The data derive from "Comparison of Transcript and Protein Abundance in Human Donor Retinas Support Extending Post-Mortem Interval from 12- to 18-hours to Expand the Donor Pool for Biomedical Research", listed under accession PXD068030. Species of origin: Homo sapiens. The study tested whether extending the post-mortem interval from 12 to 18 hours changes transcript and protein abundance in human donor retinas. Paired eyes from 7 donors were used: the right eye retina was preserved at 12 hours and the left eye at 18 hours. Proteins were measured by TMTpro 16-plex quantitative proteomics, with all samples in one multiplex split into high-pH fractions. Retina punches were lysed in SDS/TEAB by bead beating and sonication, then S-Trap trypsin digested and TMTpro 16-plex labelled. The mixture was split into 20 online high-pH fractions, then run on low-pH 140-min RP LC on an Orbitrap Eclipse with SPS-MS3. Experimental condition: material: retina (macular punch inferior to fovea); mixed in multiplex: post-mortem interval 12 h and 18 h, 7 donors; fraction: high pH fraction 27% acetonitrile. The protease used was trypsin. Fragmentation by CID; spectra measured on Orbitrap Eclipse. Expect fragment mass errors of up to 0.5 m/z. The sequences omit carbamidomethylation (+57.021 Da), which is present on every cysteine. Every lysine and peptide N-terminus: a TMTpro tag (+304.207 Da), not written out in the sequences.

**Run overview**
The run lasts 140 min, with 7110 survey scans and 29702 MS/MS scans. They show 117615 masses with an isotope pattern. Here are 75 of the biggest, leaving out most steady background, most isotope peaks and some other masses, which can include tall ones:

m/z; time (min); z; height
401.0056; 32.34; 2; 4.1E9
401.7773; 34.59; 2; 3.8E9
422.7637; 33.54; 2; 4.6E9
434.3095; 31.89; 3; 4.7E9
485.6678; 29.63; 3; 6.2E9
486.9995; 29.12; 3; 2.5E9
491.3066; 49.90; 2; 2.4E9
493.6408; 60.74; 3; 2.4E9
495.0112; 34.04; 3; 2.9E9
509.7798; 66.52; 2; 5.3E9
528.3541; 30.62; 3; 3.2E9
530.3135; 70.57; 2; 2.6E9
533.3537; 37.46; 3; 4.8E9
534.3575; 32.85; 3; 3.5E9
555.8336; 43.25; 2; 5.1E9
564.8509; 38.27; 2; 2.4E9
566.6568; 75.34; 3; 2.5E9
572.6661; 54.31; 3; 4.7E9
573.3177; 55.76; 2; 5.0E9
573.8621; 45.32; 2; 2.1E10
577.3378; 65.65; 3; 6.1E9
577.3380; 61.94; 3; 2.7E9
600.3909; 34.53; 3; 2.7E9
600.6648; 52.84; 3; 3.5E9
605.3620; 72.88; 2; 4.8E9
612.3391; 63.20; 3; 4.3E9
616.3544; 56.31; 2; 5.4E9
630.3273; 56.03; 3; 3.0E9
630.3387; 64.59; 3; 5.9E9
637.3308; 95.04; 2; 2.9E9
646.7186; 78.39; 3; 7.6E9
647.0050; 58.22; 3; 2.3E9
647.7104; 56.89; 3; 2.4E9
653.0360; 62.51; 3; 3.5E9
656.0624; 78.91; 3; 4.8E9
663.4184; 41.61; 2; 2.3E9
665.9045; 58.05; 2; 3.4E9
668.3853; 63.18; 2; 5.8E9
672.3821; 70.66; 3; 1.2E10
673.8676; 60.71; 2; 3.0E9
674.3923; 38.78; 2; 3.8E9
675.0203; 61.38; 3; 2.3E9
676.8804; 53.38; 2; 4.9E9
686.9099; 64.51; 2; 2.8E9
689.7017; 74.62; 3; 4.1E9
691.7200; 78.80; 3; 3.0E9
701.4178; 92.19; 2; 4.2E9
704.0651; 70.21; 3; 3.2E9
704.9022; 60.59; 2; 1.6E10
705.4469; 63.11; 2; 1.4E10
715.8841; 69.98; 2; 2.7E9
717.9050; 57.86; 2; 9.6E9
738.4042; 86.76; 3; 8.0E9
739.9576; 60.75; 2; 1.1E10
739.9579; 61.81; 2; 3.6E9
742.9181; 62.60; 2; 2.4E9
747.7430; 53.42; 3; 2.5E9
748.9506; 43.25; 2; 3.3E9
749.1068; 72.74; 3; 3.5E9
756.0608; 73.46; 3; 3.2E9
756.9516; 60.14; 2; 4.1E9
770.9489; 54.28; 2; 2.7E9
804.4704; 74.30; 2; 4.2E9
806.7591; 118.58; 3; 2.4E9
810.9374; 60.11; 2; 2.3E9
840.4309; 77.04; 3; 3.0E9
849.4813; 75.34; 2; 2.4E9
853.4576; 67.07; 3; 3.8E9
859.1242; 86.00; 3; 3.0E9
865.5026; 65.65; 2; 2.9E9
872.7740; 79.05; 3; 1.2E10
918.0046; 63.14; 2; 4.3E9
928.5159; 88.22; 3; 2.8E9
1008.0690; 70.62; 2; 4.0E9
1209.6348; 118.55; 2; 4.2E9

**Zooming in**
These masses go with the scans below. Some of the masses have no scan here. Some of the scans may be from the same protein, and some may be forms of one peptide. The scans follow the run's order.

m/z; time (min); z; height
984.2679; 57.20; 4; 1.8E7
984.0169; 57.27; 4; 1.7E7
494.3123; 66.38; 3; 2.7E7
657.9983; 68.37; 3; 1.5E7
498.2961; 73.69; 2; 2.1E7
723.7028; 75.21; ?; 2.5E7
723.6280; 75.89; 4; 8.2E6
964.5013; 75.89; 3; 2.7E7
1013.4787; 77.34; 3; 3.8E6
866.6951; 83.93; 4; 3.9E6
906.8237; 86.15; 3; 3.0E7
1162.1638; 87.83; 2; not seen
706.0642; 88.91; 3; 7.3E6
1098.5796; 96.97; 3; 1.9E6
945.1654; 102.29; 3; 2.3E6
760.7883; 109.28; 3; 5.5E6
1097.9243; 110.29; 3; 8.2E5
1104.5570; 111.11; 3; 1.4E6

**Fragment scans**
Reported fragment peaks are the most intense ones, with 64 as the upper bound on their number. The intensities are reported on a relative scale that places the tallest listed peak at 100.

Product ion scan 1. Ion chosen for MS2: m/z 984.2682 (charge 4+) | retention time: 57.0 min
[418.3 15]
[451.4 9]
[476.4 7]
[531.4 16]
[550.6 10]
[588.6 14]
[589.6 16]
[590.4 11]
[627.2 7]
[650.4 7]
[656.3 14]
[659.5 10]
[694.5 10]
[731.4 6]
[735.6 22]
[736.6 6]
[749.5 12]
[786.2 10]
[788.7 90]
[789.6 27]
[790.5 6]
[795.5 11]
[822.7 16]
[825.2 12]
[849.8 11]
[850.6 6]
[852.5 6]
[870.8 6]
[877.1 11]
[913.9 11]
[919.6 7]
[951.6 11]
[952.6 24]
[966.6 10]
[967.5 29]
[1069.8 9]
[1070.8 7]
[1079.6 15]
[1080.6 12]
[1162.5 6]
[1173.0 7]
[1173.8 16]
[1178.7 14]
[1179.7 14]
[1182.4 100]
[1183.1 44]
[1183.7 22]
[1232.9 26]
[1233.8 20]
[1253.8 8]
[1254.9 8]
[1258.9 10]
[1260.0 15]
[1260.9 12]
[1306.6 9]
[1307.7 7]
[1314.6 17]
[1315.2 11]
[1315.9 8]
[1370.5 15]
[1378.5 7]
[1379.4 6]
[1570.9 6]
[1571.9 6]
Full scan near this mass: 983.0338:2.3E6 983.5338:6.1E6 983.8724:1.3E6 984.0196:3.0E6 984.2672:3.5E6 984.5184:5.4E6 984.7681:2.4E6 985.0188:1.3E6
Ion assignments:
y1 +K: 451.4
y9++: 825.2
y13+++: 694.5
y14++ +G: 1069.8
y16++ +PQ: 1182.4
y17++ +T: 1232.9
y18++ +Y: 1314.6
y19++ +Q: 1378.5
b1 +I: 418.3
b2 +L: 531.4
b3 +Q: 659.5
b5 +EY: 951.6
b5++: 476.4
b6 +Q: 1079.6
b7 +V: 1178.7
b8 +Q: 1306.6
b10 +YT: 1570.9
b18-H2O++: 1162.5
y16+++ or y4: 788.7
b6 13C: 1080.6
b8 13C: 1307.7
b10 13C: 1571.9
Best match: ILQEYQVQYTPQGDSDN(+0.98)GKENQTVHK via the M+1 peak
Match confidence: 75%
Other contenders: ILQEYQVQYTPQGDSDNGKEN(+0.98)QTVHK via the M+1 peak - 5%; ILQEYQVQYTPQGDSDNGKENQ(+0.98)TVHK via the M+1 peak - 5%
From: Glutaminase kidney isoform, mitochondrial (GLS, O94925)

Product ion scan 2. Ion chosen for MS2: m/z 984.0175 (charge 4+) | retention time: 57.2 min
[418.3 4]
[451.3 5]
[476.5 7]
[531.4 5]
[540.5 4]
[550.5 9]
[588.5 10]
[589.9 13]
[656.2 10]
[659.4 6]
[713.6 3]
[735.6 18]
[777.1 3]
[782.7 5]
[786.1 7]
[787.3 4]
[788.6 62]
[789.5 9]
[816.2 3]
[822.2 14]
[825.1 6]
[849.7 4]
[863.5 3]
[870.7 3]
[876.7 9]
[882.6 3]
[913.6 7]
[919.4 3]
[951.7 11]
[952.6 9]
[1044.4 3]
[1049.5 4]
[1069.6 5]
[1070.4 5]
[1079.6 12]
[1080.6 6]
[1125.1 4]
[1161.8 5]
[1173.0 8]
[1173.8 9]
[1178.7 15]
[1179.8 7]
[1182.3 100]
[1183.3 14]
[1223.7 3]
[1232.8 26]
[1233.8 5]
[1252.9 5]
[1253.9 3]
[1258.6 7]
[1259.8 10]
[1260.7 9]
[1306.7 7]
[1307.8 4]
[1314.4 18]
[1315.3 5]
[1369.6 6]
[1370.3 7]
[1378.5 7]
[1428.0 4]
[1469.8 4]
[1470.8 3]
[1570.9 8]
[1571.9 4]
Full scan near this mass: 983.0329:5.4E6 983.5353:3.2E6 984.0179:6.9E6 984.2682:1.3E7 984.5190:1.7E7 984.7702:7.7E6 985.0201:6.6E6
Ion assignments:
y1 +K: 451.3
y2 +H: 588.5
y9++: 825.1
y10++ +N(+0.98): 882.6
y14++: 1069.6
y16++ +PQ: 1182.3
y17++ +T: 1232.8
y17+++: 822.2
y18++ +Y: 1314.4
y18+++: 876.7
y20++ +VQ: 1428.0
b1 +I: 418.3
b2 +L: 531.4
b3 +Q: 659.4
b5 +EY: 951.7
b6 +Q: 1079.6
b7 +V: 1178.7
b7++: 589.9
b8 +Q: 1306.7
b9 +Y: 1469.8
b9++: 735.6
b10 +T: 1570.9
y4 or b4: 788.6
b6 13C: 1080.6
b7 13C: 1179.8
b8 13C: 1307.8
b9 13C: 1470.8
b10 13C: 1571.9
Best match: ILQEYQVQYTPQGDSDN(+0.98)GKENQTVHK
Match confidence: 60%
From: Glutaminase kidney isoform, mitochondrial (GLS, O94925), if the peptide is right

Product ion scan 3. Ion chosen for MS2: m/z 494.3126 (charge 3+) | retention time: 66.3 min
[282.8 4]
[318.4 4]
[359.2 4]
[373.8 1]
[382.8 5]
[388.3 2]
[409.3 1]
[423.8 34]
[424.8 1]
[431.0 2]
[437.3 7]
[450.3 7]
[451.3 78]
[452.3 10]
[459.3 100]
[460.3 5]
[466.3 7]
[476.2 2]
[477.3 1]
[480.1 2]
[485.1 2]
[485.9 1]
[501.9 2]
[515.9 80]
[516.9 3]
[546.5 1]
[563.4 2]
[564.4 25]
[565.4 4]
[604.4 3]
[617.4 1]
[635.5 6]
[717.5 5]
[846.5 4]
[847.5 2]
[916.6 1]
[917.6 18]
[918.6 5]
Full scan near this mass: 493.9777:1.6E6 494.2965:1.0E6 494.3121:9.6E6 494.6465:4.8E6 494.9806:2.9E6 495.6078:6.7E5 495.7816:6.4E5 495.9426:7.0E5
Ion assignments:
y1 +K: 451.3
y2 +I: 564.4
y2++: 282.8
y3 +A: 635.5
y3++: 318.4
y4++ +E: 382.8
b3 +GEL: 604.4
b4 +L: 717.5
b4++: 359.2
b5 +E: 846.5
b5++: 423.8
b6 +A: 917.6
b6++: 459.3
b7++ +I: 515.9
b6-H2O++: 450.3
y1 13C: 452.3
y2 13C: 565.4
b5 13C: 847.5
b6 13C: 918.6
Best match: GELLEAIK
Match confidence: 80%
Other contenders: LADLEALK - 10%
Different peptides fit this precursor.
From: Superoxide dismutase [Mn], mitochondrial (SOD2, P04179), if the peptide is right

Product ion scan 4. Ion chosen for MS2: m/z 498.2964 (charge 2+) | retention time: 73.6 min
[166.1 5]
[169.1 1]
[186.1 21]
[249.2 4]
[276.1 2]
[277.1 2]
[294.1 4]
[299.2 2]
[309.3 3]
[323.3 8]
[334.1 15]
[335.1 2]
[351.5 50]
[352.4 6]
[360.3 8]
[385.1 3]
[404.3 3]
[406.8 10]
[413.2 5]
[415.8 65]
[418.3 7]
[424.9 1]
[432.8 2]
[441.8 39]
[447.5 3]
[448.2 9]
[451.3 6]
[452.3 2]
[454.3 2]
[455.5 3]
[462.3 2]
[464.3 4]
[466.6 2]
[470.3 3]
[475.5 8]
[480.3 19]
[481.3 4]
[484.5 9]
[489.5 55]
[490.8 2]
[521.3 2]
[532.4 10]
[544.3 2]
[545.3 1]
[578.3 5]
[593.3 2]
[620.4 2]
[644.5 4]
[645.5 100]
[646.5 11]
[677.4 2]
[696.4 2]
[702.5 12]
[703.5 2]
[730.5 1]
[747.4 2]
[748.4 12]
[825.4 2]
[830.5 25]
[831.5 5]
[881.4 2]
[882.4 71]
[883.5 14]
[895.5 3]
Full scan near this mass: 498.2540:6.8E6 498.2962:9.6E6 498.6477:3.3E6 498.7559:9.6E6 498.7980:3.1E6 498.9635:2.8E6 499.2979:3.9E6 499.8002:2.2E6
Ion assignments:
y1 +F: 166.1
y2 +Q: 294.1
y4 +IG: 464.3
y6 +GG: 578.3
b1 +L: 418.3
b3 +GG: 532.4
b4 +I: 645.5
b5 +G: 702.5
b6 +Q: 830.5
y2-H2O: 276.1
y3-NH3: 334.1
a2: 447.5
p-H2O++: 489.5
b4 13C: 646.5
b5 13C: 703.5
b6 13C: 831.5
Best match: LGGIGQF
Match confidence: 99%
From: ATP-dependent RNA helicase A (DHX9, Q08211)

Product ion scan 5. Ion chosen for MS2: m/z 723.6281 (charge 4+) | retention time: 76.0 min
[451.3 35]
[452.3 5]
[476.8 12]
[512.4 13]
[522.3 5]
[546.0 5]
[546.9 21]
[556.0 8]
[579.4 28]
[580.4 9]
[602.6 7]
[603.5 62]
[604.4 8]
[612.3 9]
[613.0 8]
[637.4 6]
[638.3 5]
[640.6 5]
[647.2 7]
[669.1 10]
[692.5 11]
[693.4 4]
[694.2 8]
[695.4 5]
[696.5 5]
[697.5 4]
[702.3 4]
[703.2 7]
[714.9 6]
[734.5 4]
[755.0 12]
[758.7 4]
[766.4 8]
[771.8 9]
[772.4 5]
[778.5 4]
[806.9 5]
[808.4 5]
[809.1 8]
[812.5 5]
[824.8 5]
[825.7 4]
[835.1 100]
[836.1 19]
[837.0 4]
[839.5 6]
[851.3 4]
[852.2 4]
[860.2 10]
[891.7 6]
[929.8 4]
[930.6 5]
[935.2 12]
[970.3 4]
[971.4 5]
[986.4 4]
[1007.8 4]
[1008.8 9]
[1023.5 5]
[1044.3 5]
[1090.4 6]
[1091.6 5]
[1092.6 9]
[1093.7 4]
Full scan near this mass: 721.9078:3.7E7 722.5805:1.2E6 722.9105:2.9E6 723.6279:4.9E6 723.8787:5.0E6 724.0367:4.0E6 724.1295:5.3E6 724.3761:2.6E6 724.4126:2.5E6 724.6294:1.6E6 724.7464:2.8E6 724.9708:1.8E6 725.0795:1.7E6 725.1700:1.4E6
Ion assignments:
y1 +K: 451.3
y2 +Q: 579.4
y3 +I: 692.5
y11++: 669.1
y13++ +N(+0.98)G: 755.0
y14++ +C: 835.1
y16++ +SI: 935.2
b5: 839.5
b6++ +L: 476.8
b7 +A: 1023.5
b7++: 512.4
b8++ +S: 556.0
b8-H2O: 1092.6
y9++ or b9++: 612.3
y1 13C: 452.3
y2 13C: 580.4
y3 13C: 693.4
Best match: QGEYGLASICN(+0.98)GGGGASAMLIQK
Match confidence: 85%
From: Acetyl-CoA acetyltransferase, mitochondrial (ACAT1, P24752)

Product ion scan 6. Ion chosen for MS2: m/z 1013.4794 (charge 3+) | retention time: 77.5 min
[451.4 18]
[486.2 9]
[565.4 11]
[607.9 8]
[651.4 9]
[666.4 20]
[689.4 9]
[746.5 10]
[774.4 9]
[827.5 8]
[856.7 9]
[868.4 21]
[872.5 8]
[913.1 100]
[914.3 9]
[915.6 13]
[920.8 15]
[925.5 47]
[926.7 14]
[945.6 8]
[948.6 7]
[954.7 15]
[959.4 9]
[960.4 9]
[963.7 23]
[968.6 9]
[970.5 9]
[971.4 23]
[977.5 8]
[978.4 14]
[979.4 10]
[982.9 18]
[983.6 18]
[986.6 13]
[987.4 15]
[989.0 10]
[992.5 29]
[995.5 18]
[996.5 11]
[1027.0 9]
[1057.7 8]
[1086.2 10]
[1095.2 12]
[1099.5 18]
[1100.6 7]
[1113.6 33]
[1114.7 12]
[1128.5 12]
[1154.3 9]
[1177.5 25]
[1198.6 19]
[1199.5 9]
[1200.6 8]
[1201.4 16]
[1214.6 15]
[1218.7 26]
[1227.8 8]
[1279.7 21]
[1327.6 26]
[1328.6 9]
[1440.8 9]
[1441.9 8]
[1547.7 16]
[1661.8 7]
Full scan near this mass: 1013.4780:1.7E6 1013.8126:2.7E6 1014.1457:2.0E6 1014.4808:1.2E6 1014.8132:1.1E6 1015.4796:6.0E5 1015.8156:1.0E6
Ion assignments:
y1 +K: 451.4
y2 +N: 565.4
y3 +T: 666.4
y5 +N(+0.98)S: 868.4
y6 +G: 925.5
y8 +GM: 1113.6
y9 +T: 1214.6
y9++: 607.9
y10++ +Y: 689.4
y11++ +N: 746.5
y13++ +GY: 856.7
y15++ +VE: 970.5
b4: 872.5
b5 +V: 971.4
b6 +Q: 1099.5
b7 +V: 1198.6
b8 +E: 1327.6
b10 +GY: 1547.7
b10++: 774.4
b11 +N: 1661.8
b12++ +Y: 913.1
b13++ +T: 963.7
b15++ +GM: 1057.7
b16++ +G: 1086.2
b13-H2O++: 954.7
y6 13C: 926.7
b6 13C: 1100.6
y8 13C: 1114.7
b7 13C: 1199.5
b8 13C: 1328.6
Best match: FMCEVQVEGYNYTGMGN(+0.98)STNK
Match confidence: 90%
From: ATP-dependent RNA helicase A (DHX9, Q08211)

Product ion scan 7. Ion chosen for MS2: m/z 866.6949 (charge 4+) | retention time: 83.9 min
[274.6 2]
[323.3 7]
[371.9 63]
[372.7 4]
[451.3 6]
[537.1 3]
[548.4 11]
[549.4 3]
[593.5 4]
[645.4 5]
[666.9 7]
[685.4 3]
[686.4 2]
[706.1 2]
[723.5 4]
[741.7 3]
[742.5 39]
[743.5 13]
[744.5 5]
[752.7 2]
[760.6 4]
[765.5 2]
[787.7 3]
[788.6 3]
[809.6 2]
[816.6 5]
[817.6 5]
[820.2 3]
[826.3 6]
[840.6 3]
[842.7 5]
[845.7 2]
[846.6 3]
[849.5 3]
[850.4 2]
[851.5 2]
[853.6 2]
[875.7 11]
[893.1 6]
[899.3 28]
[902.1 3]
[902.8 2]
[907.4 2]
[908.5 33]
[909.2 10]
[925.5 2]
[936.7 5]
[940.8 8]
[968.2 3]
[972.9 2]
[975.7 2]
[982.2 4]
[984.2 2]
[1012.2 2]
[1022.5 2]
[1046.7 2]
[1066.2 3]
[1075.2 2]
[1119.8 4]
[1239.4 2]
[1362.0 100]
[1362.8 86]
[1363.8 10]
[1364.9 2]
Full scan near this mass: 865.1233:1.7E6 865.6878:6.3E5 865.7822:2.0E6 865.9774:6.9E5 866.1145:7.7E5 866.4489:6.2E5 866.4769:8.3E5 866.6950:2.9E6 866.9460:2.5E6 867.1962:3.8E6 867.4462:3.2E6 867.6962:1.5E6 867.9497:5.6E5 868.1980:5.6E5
Ion assignments:
y1 +K: 451.3
y2 +P: 548.4
y3 +P: 645.4
y3++: 323.3
y4 +P: 742.5
y4++: 371.9
b4: 765.5
b6 +QE: 1022.5
b12++: 925.5
b13++ +I: 982.2
b19++: 1362.0
b5-H2O: 875.7
y2 13C: 549.4
y4 13C: 743.5
Best match: TYPVQEYFLEDCIQM(+15.99)THFVPPPK
Match confidence: 90%
From: ATP-dependent RNA helicase A (DHX9, Q08211)

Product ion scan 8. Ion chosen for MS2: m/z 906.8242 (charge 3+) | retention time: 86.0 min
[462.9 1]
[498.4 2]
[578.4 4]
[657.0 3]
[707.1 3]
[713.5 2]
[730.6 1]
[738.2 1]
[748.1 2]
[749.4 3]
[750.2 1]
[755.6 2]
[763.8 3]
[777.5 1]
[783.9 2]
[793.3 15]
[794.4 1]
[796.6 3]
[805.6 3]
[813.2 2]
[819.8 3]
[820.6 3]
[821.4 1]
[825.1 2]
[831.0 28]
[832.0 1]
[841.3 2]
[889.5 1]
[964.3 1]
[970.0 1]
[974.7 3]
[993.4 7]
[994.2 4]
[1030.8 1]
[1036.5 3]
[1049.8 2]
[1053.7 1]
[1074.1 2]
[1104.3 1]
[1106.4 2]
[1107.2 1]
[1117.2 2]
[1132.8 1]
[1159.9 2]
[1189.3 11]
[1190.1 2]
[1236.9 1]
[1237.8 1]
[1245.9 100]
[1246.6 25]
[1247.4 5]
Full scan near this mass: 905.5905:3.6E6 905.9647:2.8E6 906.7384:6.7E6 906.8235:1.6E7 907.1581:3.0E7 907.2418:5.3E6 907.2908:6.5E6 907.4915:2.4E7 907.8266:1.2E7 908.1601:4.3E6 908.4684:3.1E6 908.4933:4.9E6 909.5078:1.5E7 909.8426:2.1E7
Ion assignments:
b7++: 498.4
b8++ +C: 578.4
b11++ +PNQ: 748.1
b12++ +D: 805.6
b15++ +PLQ: 974.7
b20++: 1189.3
b21++ +I: 1245.9
b12-H2O++: 796.6
Best match: GHLQIAACPNQDPLQGTTGLIPL
Match confidence: 99%
From: Superoxide dismutase [Mn], mitochondrial (SOD2, P04179)

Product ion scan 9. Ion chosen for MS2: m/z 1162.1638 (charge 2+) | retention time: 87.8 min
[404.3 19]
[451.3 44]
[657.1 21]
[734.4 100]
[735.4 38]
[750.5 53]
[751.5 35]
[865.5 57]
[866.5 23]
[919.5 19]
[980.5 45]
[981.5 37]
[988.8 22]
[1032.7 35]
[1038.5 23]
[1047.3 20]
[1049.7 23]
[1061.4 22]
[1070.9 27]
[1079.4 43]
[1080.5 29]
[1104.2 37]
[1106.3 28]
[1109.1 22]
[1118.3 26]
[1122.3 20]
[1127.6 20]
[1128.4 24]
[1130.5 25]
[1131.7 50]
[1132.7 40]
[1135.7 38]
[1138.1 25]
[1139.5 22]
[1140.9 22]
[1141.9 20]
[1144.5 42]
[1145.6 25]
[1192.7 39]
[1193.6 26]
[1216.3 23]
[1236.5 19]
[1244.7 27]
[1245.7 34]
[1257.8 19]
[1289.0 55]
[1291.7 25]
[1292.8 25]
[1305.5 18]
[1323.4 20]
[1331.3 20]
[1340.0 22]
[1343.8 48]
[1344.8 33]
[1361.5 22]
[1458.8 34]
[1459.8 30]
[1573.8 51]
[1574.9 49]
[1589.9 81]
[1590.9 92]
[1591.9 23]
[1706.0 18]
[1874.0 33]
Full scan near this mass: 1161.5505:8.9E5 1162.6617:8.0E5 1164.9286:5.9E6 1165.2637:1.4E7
Ion assignments:
y1 +K: 451.3
y3 +WI: 750.5
y4 +D: 865.5
y5 +D: 980.5
y6 +V: 1079.4
y7 +L: 1192.7
y8 +V: 1291.7
y11 +GQI: 1589.9
b1 +V: 404.3
b4 +QSD: 734.4
b6 +GQ: 919.5
b7 +I: 1032.7
b8 +V: 1131.7
b9 +L: 1244.7
b10 +V: 1343.8
b11 +D: 1458.8
b12 +D: 1573.8
b4 13C: 735.4
y4 13C: 866.5
y6 13C: 1080.5
b8 13C: 1132.7
y7 13C: 1193.6
y8 13C: 1292.8
b10 13C: 1344.8
b11 13C: 1459.8
b12 13C: 1574.9
y11 13C: 1590.9
Best match: VQSDGQIVLVDDWIK
Match confidence: 99%
From: ATP-dependent RNA helicase A (DHX9, Q08211)

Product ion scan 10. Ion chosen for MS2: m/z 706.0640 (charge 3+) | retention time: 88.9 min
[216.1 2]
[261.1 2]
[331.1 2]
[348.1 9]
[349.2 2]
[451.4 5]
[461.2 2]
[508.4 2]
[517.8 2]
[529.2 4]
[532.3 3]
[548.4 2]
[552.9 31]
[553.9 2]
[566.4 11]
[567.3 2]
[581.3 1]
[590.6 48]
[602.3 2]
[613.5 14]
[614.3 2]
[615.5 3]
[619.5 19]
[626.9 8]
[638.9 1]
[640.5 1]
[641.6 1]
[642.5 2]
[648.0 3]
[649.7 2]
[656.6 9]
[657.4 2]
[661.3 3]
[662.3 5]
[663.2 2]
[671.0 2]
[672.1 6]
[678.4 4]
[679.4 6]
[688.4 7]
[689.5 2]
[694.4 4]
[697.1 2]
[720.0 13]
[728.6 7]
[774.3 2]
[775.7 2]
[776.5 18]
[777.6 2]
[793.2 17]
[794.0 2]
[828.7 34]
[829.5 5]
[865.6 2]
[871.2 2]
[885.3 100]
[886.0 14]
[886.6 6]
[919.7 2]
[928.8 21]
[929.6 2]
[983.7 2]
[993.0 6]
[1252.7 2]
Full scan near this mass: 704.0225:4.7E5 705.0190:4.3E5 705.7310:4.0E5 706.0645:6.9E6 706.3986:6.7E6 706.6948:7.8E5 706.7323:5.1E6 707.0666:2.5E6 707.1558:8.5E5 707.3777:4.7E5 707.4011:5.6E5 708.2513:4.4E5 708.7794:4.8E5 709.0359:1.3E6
Ion assignments:
y3 +SQN: 348.1
y4 +I: 461.2
y5 +A: 532.3
y6 +E: 661.3
b5++: 615.5
b6++ +I: 672.1
b7++ +L: 728.6
b8++ +E: 793.2
b9++ +A: 828.7
b10++ +I: 885.3
b11++ +S: 928.8
y3-NH3: 331.1
Best match: KFESEILEAISQN
Match confidence: 99%
From: ATP-dependent RNA helicase A (DHX9, Q08211)

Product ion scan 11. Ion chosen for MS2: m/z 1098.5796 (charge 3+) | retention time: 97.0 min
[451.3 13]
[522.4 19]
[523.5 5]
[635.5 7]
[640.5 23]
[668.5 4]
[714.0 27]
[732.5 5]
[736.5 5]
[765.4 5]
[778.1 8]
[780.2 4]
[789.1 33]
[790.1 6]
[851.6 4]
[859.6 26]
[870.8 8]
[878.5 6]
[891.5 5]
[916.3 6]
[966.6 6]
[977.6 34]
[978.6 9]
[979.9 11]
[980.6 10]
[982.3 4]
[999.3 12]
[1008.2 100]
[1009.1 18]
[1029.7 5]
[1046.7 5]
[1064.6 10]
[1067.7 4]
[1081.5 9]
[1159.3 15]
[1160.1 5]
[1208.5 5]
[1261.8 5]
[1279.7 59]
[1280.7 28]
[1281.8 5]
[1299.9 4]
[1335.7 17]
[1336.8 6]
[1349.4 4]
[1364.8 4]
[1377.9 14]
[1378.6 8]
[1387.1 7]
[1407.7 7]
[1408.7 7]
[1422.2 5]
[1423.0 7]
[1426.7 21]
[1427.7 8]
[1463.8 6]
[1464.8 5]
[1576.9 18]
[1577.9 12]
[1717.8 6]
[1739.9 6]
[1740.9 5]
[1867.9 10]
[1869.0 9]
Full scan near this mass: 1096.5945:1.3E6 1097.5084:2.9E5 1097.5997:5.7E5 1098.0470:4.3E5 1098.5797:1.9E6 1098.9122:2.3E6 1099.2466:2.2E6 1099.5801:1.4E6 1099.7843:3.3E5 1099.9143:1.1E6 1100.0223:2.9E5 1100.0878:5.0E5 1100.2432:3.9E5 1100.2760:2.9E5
Ion assignments:
y1 +K: 451.3
y2 +A: 522.4
y3 +I: 635.5
y4 +T: 736.5
y5 +D: 851.6
y6 +D: 966.6
y7 +D: 1081.5
y9 +PT: 1279.7
y9++: 640.5
y10 +F: 1426.7
y10++: 714.0
y11++ +Q: 778.1
y12 +Y: 1717.8
y12++: 859.6
y13++ +I: 916.3
y14++ +Q: 979.9
y15++ +V: 1029.7
y18++ +SN(+0.98)G: 1159.3
b4: 765.4
b5 +L: 878.5
b6 +V: 977.6
b7 +S: 1064.6
b10 +N(+0.98)GV: 1335.7
b11 +Q: 1463.8
b12 +I: 1576.9
b12++: 789.1
b13 +Y: 1739.9
b14 +Q: 1867.9
b15++ +F: 1008.2
b23++: 1422.2
y10-H2O: 1408.7
b7-H2O: 1046.7
b15-H2O++: 999.3
b22-H2O++: 1377.9
y2 13C: 523.5
b6 13C: 978.6
y9 13C: 1280.7
b10 13C: 1336.8
y10 13C: 1427.7
b11 13C: 1464.8
b12 13C: 1577.9
b13 13C: 1740.9
b14 13C: 1869.0
Best match: LMSELVSN(+0.98)GVQIYQFPTDDDTIAK
Match confidence: 95%
From: Septin-10 (SEPTIN10, Q9P0V9)

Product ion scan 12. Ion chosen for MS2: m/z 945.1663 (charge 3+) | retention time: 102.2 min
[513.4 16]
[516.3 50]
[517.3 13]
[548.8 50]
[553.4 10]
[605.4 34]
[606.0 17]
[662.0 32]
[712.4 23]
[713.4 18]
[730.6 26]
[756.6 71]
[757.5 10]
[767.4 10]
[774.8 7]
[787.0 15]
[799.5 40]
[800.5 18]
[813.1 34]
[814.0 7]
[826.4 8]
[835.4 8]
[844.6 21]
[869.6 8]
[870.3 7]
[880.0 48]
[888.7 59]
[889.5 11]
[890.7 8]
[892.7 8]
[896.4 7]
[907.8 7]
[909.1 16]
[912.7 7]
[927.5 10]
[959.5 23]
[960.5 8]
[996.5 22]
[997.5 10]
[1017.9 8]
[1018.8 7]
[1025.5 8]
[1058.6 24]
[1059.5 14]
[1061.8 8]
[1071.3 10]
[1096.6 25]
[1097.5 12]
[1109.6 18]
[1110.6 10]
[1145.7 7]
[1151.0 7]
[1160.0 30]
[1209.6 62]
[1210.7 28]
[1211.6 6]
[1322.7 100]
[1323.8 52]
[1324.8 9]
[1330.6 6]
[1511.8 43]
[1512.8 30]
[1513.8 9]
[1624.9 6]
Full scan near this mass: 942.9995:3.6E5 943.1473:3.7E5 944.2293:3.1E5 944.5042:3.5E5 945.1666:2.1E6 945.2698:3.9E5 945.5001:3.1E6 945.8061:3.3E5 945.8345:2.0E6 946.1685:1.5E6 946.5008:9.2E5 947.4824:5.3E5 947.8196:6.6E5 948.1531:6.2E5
Ion assignments:
y4: 516.3
y6 +PV: 712.4
y7 +S: 799.5
y8 +C: 959.5
y9 +V: 1058.6
y13: 1511.8
y13++: 756.6
y14 +L: 1624.9
y14++: 813.1
y15++ +I: 869.6
b4: 767.4
b5 +E: 896.4
b6 +E: 1025.5
b6++: 513.4
b7 +A: 1096.6
b7++: 548.8
b8 +I: 1209.6
b8++: 605.4
b9 +L: 1322.7
b9++: 662.0
b13++: 888.7
b15++ +VC: 1017.9
b16++ +S: 1061.8
b18++ +PV: 1160.0
y4 13C: 517.3
y7 13C: 800.5
y8 13C: 960.5
y9 13C: 1059.5
b7 13C: 1097.5
b8 13C: 1210.7
b9 13C: 1323.8
y13 13C: 1512.8
Best match: FSLDEEAILPDQIVCSPVPMLR
Match confidence: 99%
From: 5'-3' exoribonuclease 2 (XRN2, Q9H0D6)

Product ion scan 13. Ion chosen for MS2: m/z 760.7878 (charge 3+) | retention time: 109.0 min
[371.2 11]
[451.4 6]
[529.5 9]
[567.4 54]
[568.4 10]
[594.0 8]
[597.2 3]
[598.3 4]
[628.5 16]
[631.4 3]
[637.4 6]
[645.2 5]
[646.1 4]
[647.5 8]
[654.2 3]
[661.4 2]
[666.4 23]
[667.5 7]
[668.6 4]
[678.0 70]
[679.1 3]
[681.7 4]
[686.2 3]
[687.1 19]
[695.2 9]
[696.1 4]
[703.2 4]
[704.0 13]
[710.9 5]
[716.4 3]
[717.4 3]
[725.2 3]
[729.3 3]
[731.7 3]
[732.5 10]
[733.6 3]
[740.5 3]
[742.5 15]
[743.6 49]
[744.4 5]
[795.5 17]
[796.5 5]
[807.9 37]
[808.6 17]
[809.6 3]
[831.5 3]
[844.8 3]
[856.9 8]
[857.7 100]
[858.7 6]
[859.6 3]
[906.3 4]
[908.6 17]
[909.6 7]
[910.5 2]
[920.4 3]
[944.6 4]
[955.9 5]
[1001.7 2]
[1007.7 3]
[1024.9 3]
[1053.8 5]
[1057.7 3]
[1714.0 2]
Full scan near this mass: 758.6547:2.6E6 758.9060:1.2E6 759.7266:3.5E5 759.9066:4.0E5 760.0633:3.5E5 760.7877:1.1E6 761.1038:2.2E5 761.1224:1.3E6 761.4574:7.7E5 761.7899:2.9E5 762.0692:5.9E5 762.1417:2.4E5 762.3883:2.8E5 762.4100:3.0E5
Ion assignments:
y3 +PVR: 371.2
y5 +PV: 567.4
y6 +V: 666.4
y7 +E: 795.5
y8 +L: 908.6
y9 +V: 1007.7
b3 +LNE: 661.4
b4 +A: 732.5
b5 +V: 831.5
b6 +L: 944.6
b7 +L: 1057.7
b7++: 529.5
b8++ +E: 594.0
b9++ +S: 637.4
b10++ +V: 687.1
b11++ +L: 743.6
b12++ +E: 807.9
b13 +V: 1714.0
b13++: 857.7
b17++: 1053.8
b9-H2O++: 628.5
b10-H2O++: 678.0
y5 13C: 568.4
y6 13C: 667.5
b4 13C: 733.6
y7 13C: 796.5
y8 13C: 909.6
Best match: LNEAVLLESVLEVPVPVR
Match confidence: 99%
From: Anion exchange protein 3 (SLC4A3, P48751)

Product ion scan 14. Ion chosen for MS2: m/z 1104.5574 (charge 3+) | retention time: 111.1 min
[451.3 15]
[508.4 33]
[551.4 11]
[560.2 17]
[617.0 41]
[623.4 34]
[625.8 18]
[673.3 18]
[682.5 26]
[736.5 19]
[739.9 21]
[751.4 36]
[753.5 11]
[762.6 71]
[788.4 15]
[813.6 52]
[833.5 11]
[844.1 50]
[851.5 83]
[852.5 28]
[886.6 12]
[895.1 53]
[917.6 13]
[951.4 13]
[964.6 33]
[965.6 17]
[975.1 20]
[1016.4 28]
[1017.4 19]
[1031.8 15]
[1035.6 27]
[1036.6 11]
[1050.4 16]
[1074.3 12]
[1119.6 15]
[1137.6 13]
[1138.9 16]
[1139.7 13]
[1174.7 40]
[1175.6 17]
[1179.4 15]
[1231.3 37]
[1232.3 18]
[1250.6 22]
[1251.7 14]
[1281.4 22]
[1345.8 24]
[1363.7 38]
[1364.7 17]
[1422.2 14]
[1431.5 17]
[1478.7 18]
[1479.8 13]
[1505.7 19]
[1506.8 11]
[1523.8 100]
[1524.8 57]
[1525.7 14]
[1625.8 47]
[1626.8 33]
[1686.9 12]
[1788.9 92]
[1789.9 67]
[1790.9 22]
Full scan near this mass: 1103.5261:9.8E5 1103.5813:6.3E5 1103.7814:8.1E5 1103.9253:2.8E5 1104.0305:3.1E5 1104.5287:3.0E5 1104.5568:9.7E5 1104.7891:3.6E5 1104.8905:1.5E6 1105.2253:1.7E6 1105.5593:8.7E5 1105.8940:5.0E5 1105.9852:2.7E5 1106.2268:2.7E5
Ion assignments:
y1 +K: 451.3
y2 +G: 508.4
y3 +N(+0.98): 623.4
y4 +L: 736.5
y5 +D: 851.5
y6 +I: 964.6
y7 +A: 1035.6
y11: 1523.8
y11++: 762.6
y12 +Y: 1686.9
y12++: 844.1
y13++ +F: 917.6
y14++ +D: 975.1
y15++ +I: 1031.8
y20++: 1281.4
b4: 751.4
b7 +PDS: 1050.4
b8 +S: 1137.6
b9 +I: 1250.6
b10 +I: 1363.7
b10++: 682.5
b11 +D: 1478.7
b11++: 739.9
b12 +F: 1625.8
b12++: 813.6
b13 +Y: 1788.9
b13++: 895.1
b18++: 1174.7
b19++ +I: 1231.3
b23++: 1431.5
y5-H2O: 833.5
y11-H2O: 1505.7
b8-H2O: 1119.6
b23-H2O++: 1422.2
y5 13C: 852.5
y6 13C: 965.6
y7 13C: 1036.6
b9 13C: 1251.7
b10 13C: 1364.7
b11 13C: 1479.8
y11 13C: 1524.8
b12 13C: 1626.8
b13 13C: 1789.9
Best match: LMSDPDSSIIDFYPEDFAIDLN(+0.98)GK
Match confidence: 98%
From: 5'-3' exoribonuclease 2 (XRN2, Q9H0D6)

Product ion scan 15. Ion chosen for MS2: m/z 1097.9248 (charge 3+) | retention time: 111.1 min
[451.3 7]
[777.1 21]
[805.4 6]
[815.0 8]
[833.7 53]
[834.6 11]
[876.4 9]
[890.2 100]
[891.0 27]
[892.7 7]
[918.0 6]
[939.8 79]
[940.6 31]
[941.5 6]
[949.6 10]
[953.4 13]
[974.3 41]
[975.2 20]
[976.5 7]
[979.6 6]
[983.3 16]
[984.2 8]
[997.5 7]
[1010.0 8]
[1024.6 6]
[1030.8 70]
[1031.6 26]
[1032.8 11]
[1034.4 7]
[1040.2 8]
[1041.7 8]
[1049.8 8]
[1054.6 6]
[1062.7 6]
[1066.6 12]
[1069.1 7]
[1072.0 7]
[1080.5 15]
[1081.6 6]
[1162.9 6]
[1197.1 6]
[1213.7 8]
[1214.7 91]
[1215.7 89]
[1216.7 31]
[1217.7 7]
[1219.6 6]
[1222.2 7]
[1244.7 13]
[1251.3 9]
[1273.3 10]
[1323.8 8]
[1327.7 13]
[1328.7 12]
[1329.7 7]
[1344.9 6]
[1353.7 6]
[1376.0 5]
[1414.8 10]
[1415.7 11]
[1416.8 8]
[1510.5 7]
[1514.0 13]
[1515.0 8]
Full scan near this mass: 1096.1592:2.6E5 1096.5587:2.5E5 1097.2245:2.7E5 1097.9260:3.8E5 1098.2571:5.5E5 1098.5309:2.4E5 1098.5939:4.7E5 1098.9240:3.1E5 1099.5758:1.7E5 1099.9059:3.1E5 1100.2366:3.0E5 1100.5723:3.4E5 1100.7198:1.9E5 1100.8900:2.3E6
Ion assignments:
y7: 805.4
y8 +A: 876.4
y11 +PLQ: 1214.7
y12 +I: 1327.7
y13 +S: 1414.8
y14 +V: 1514.0
b12++: 777.1
b13++ +L: 833.7
b14++ +I: 890.2
b15++ +V: 939.8
b16++ +S: 983.3
b16-H2O++: 974.3
b17-H2O++: 1030.8
y12 13C: 1328.7
y13 13C: 1415.7
y14 13C: 1515.0
Best match: AQNQGEGAYEAELIVSIPLQADFIGVVR
Match confidence: 90%
From: Integrin alpha-V (ITGAV, P06756)

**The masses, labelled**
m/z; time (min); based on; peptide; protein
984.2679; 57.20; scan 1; ILQEYQVQYTPQGDSDN(+0.98)GKENQTVHK via the M+1 peak (uncertain); GLS
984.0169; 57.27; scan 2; ILQEYQVQYTPQGDSDN(+0.98)GKENQTVHK (uncertain); GLS, if the peptide is right
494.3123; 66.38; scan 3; GELLEAIK (uncertain); SOD2, if the peptide is right
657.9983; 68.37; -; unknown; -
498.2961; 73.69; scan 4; LGGIGQF; DHX9
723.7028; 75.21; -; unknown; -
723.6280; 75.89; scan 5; QGEYGLASICN(+0.98)GGGGASAMLIQK; ACAT1
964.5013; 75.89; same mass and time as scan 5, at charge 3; QGEYGLASICN(+0.98)GGGGASAMLIQK; ACAT1
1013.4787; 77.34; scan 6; FMCEVQVEGYNYTGMGN(+0.98)STNK; DHX9
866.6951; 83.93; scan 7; TYPVQEYFLEDCIQM(+15.99)THFVPPPK; DHX9
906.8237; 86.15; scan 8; GHLQIAACPNQDPLQGTTGLIPL; SOD2
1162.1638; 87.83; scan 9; VQSDGQIVLVDDWIK; DHX9
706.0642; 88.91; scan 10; KFESEILEAISQN; DHX9
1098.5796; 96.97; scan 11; LMSELVSN(+0.98)GVQIYQFPTDDDTIAK; SEPTIN10
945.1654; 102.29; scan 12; FSLDEEAILPDQIVCSPVPMLR; XRN2
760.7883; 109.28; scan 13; LNEAVLLESVLEVPVPVR; SLC4A3
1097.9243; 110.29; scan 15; AQNQGEGAYEAELIVSIPLQADFIGVVR; ITGAV
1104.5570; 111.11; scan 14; LMSDPDSSIIDFYPEDFAIDLN(+0.98)GK; XRN2

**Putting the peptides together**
- Scans 4, 6, 7, 9 and 10: 5 peptides of ATP-dependent RNA helicase A (DHX9, Q08211). These scans cover residues 34-54, 392-404, 567-589, 810-816 and 1075-1089 of its 1270 residues.
- Scans 12 and 14: 2 peptides of 5'-3' exoribonuclease 2 (XRN2, Q9H0D6). These scans cover residues 617-640 and 722-743 of its 950 residues.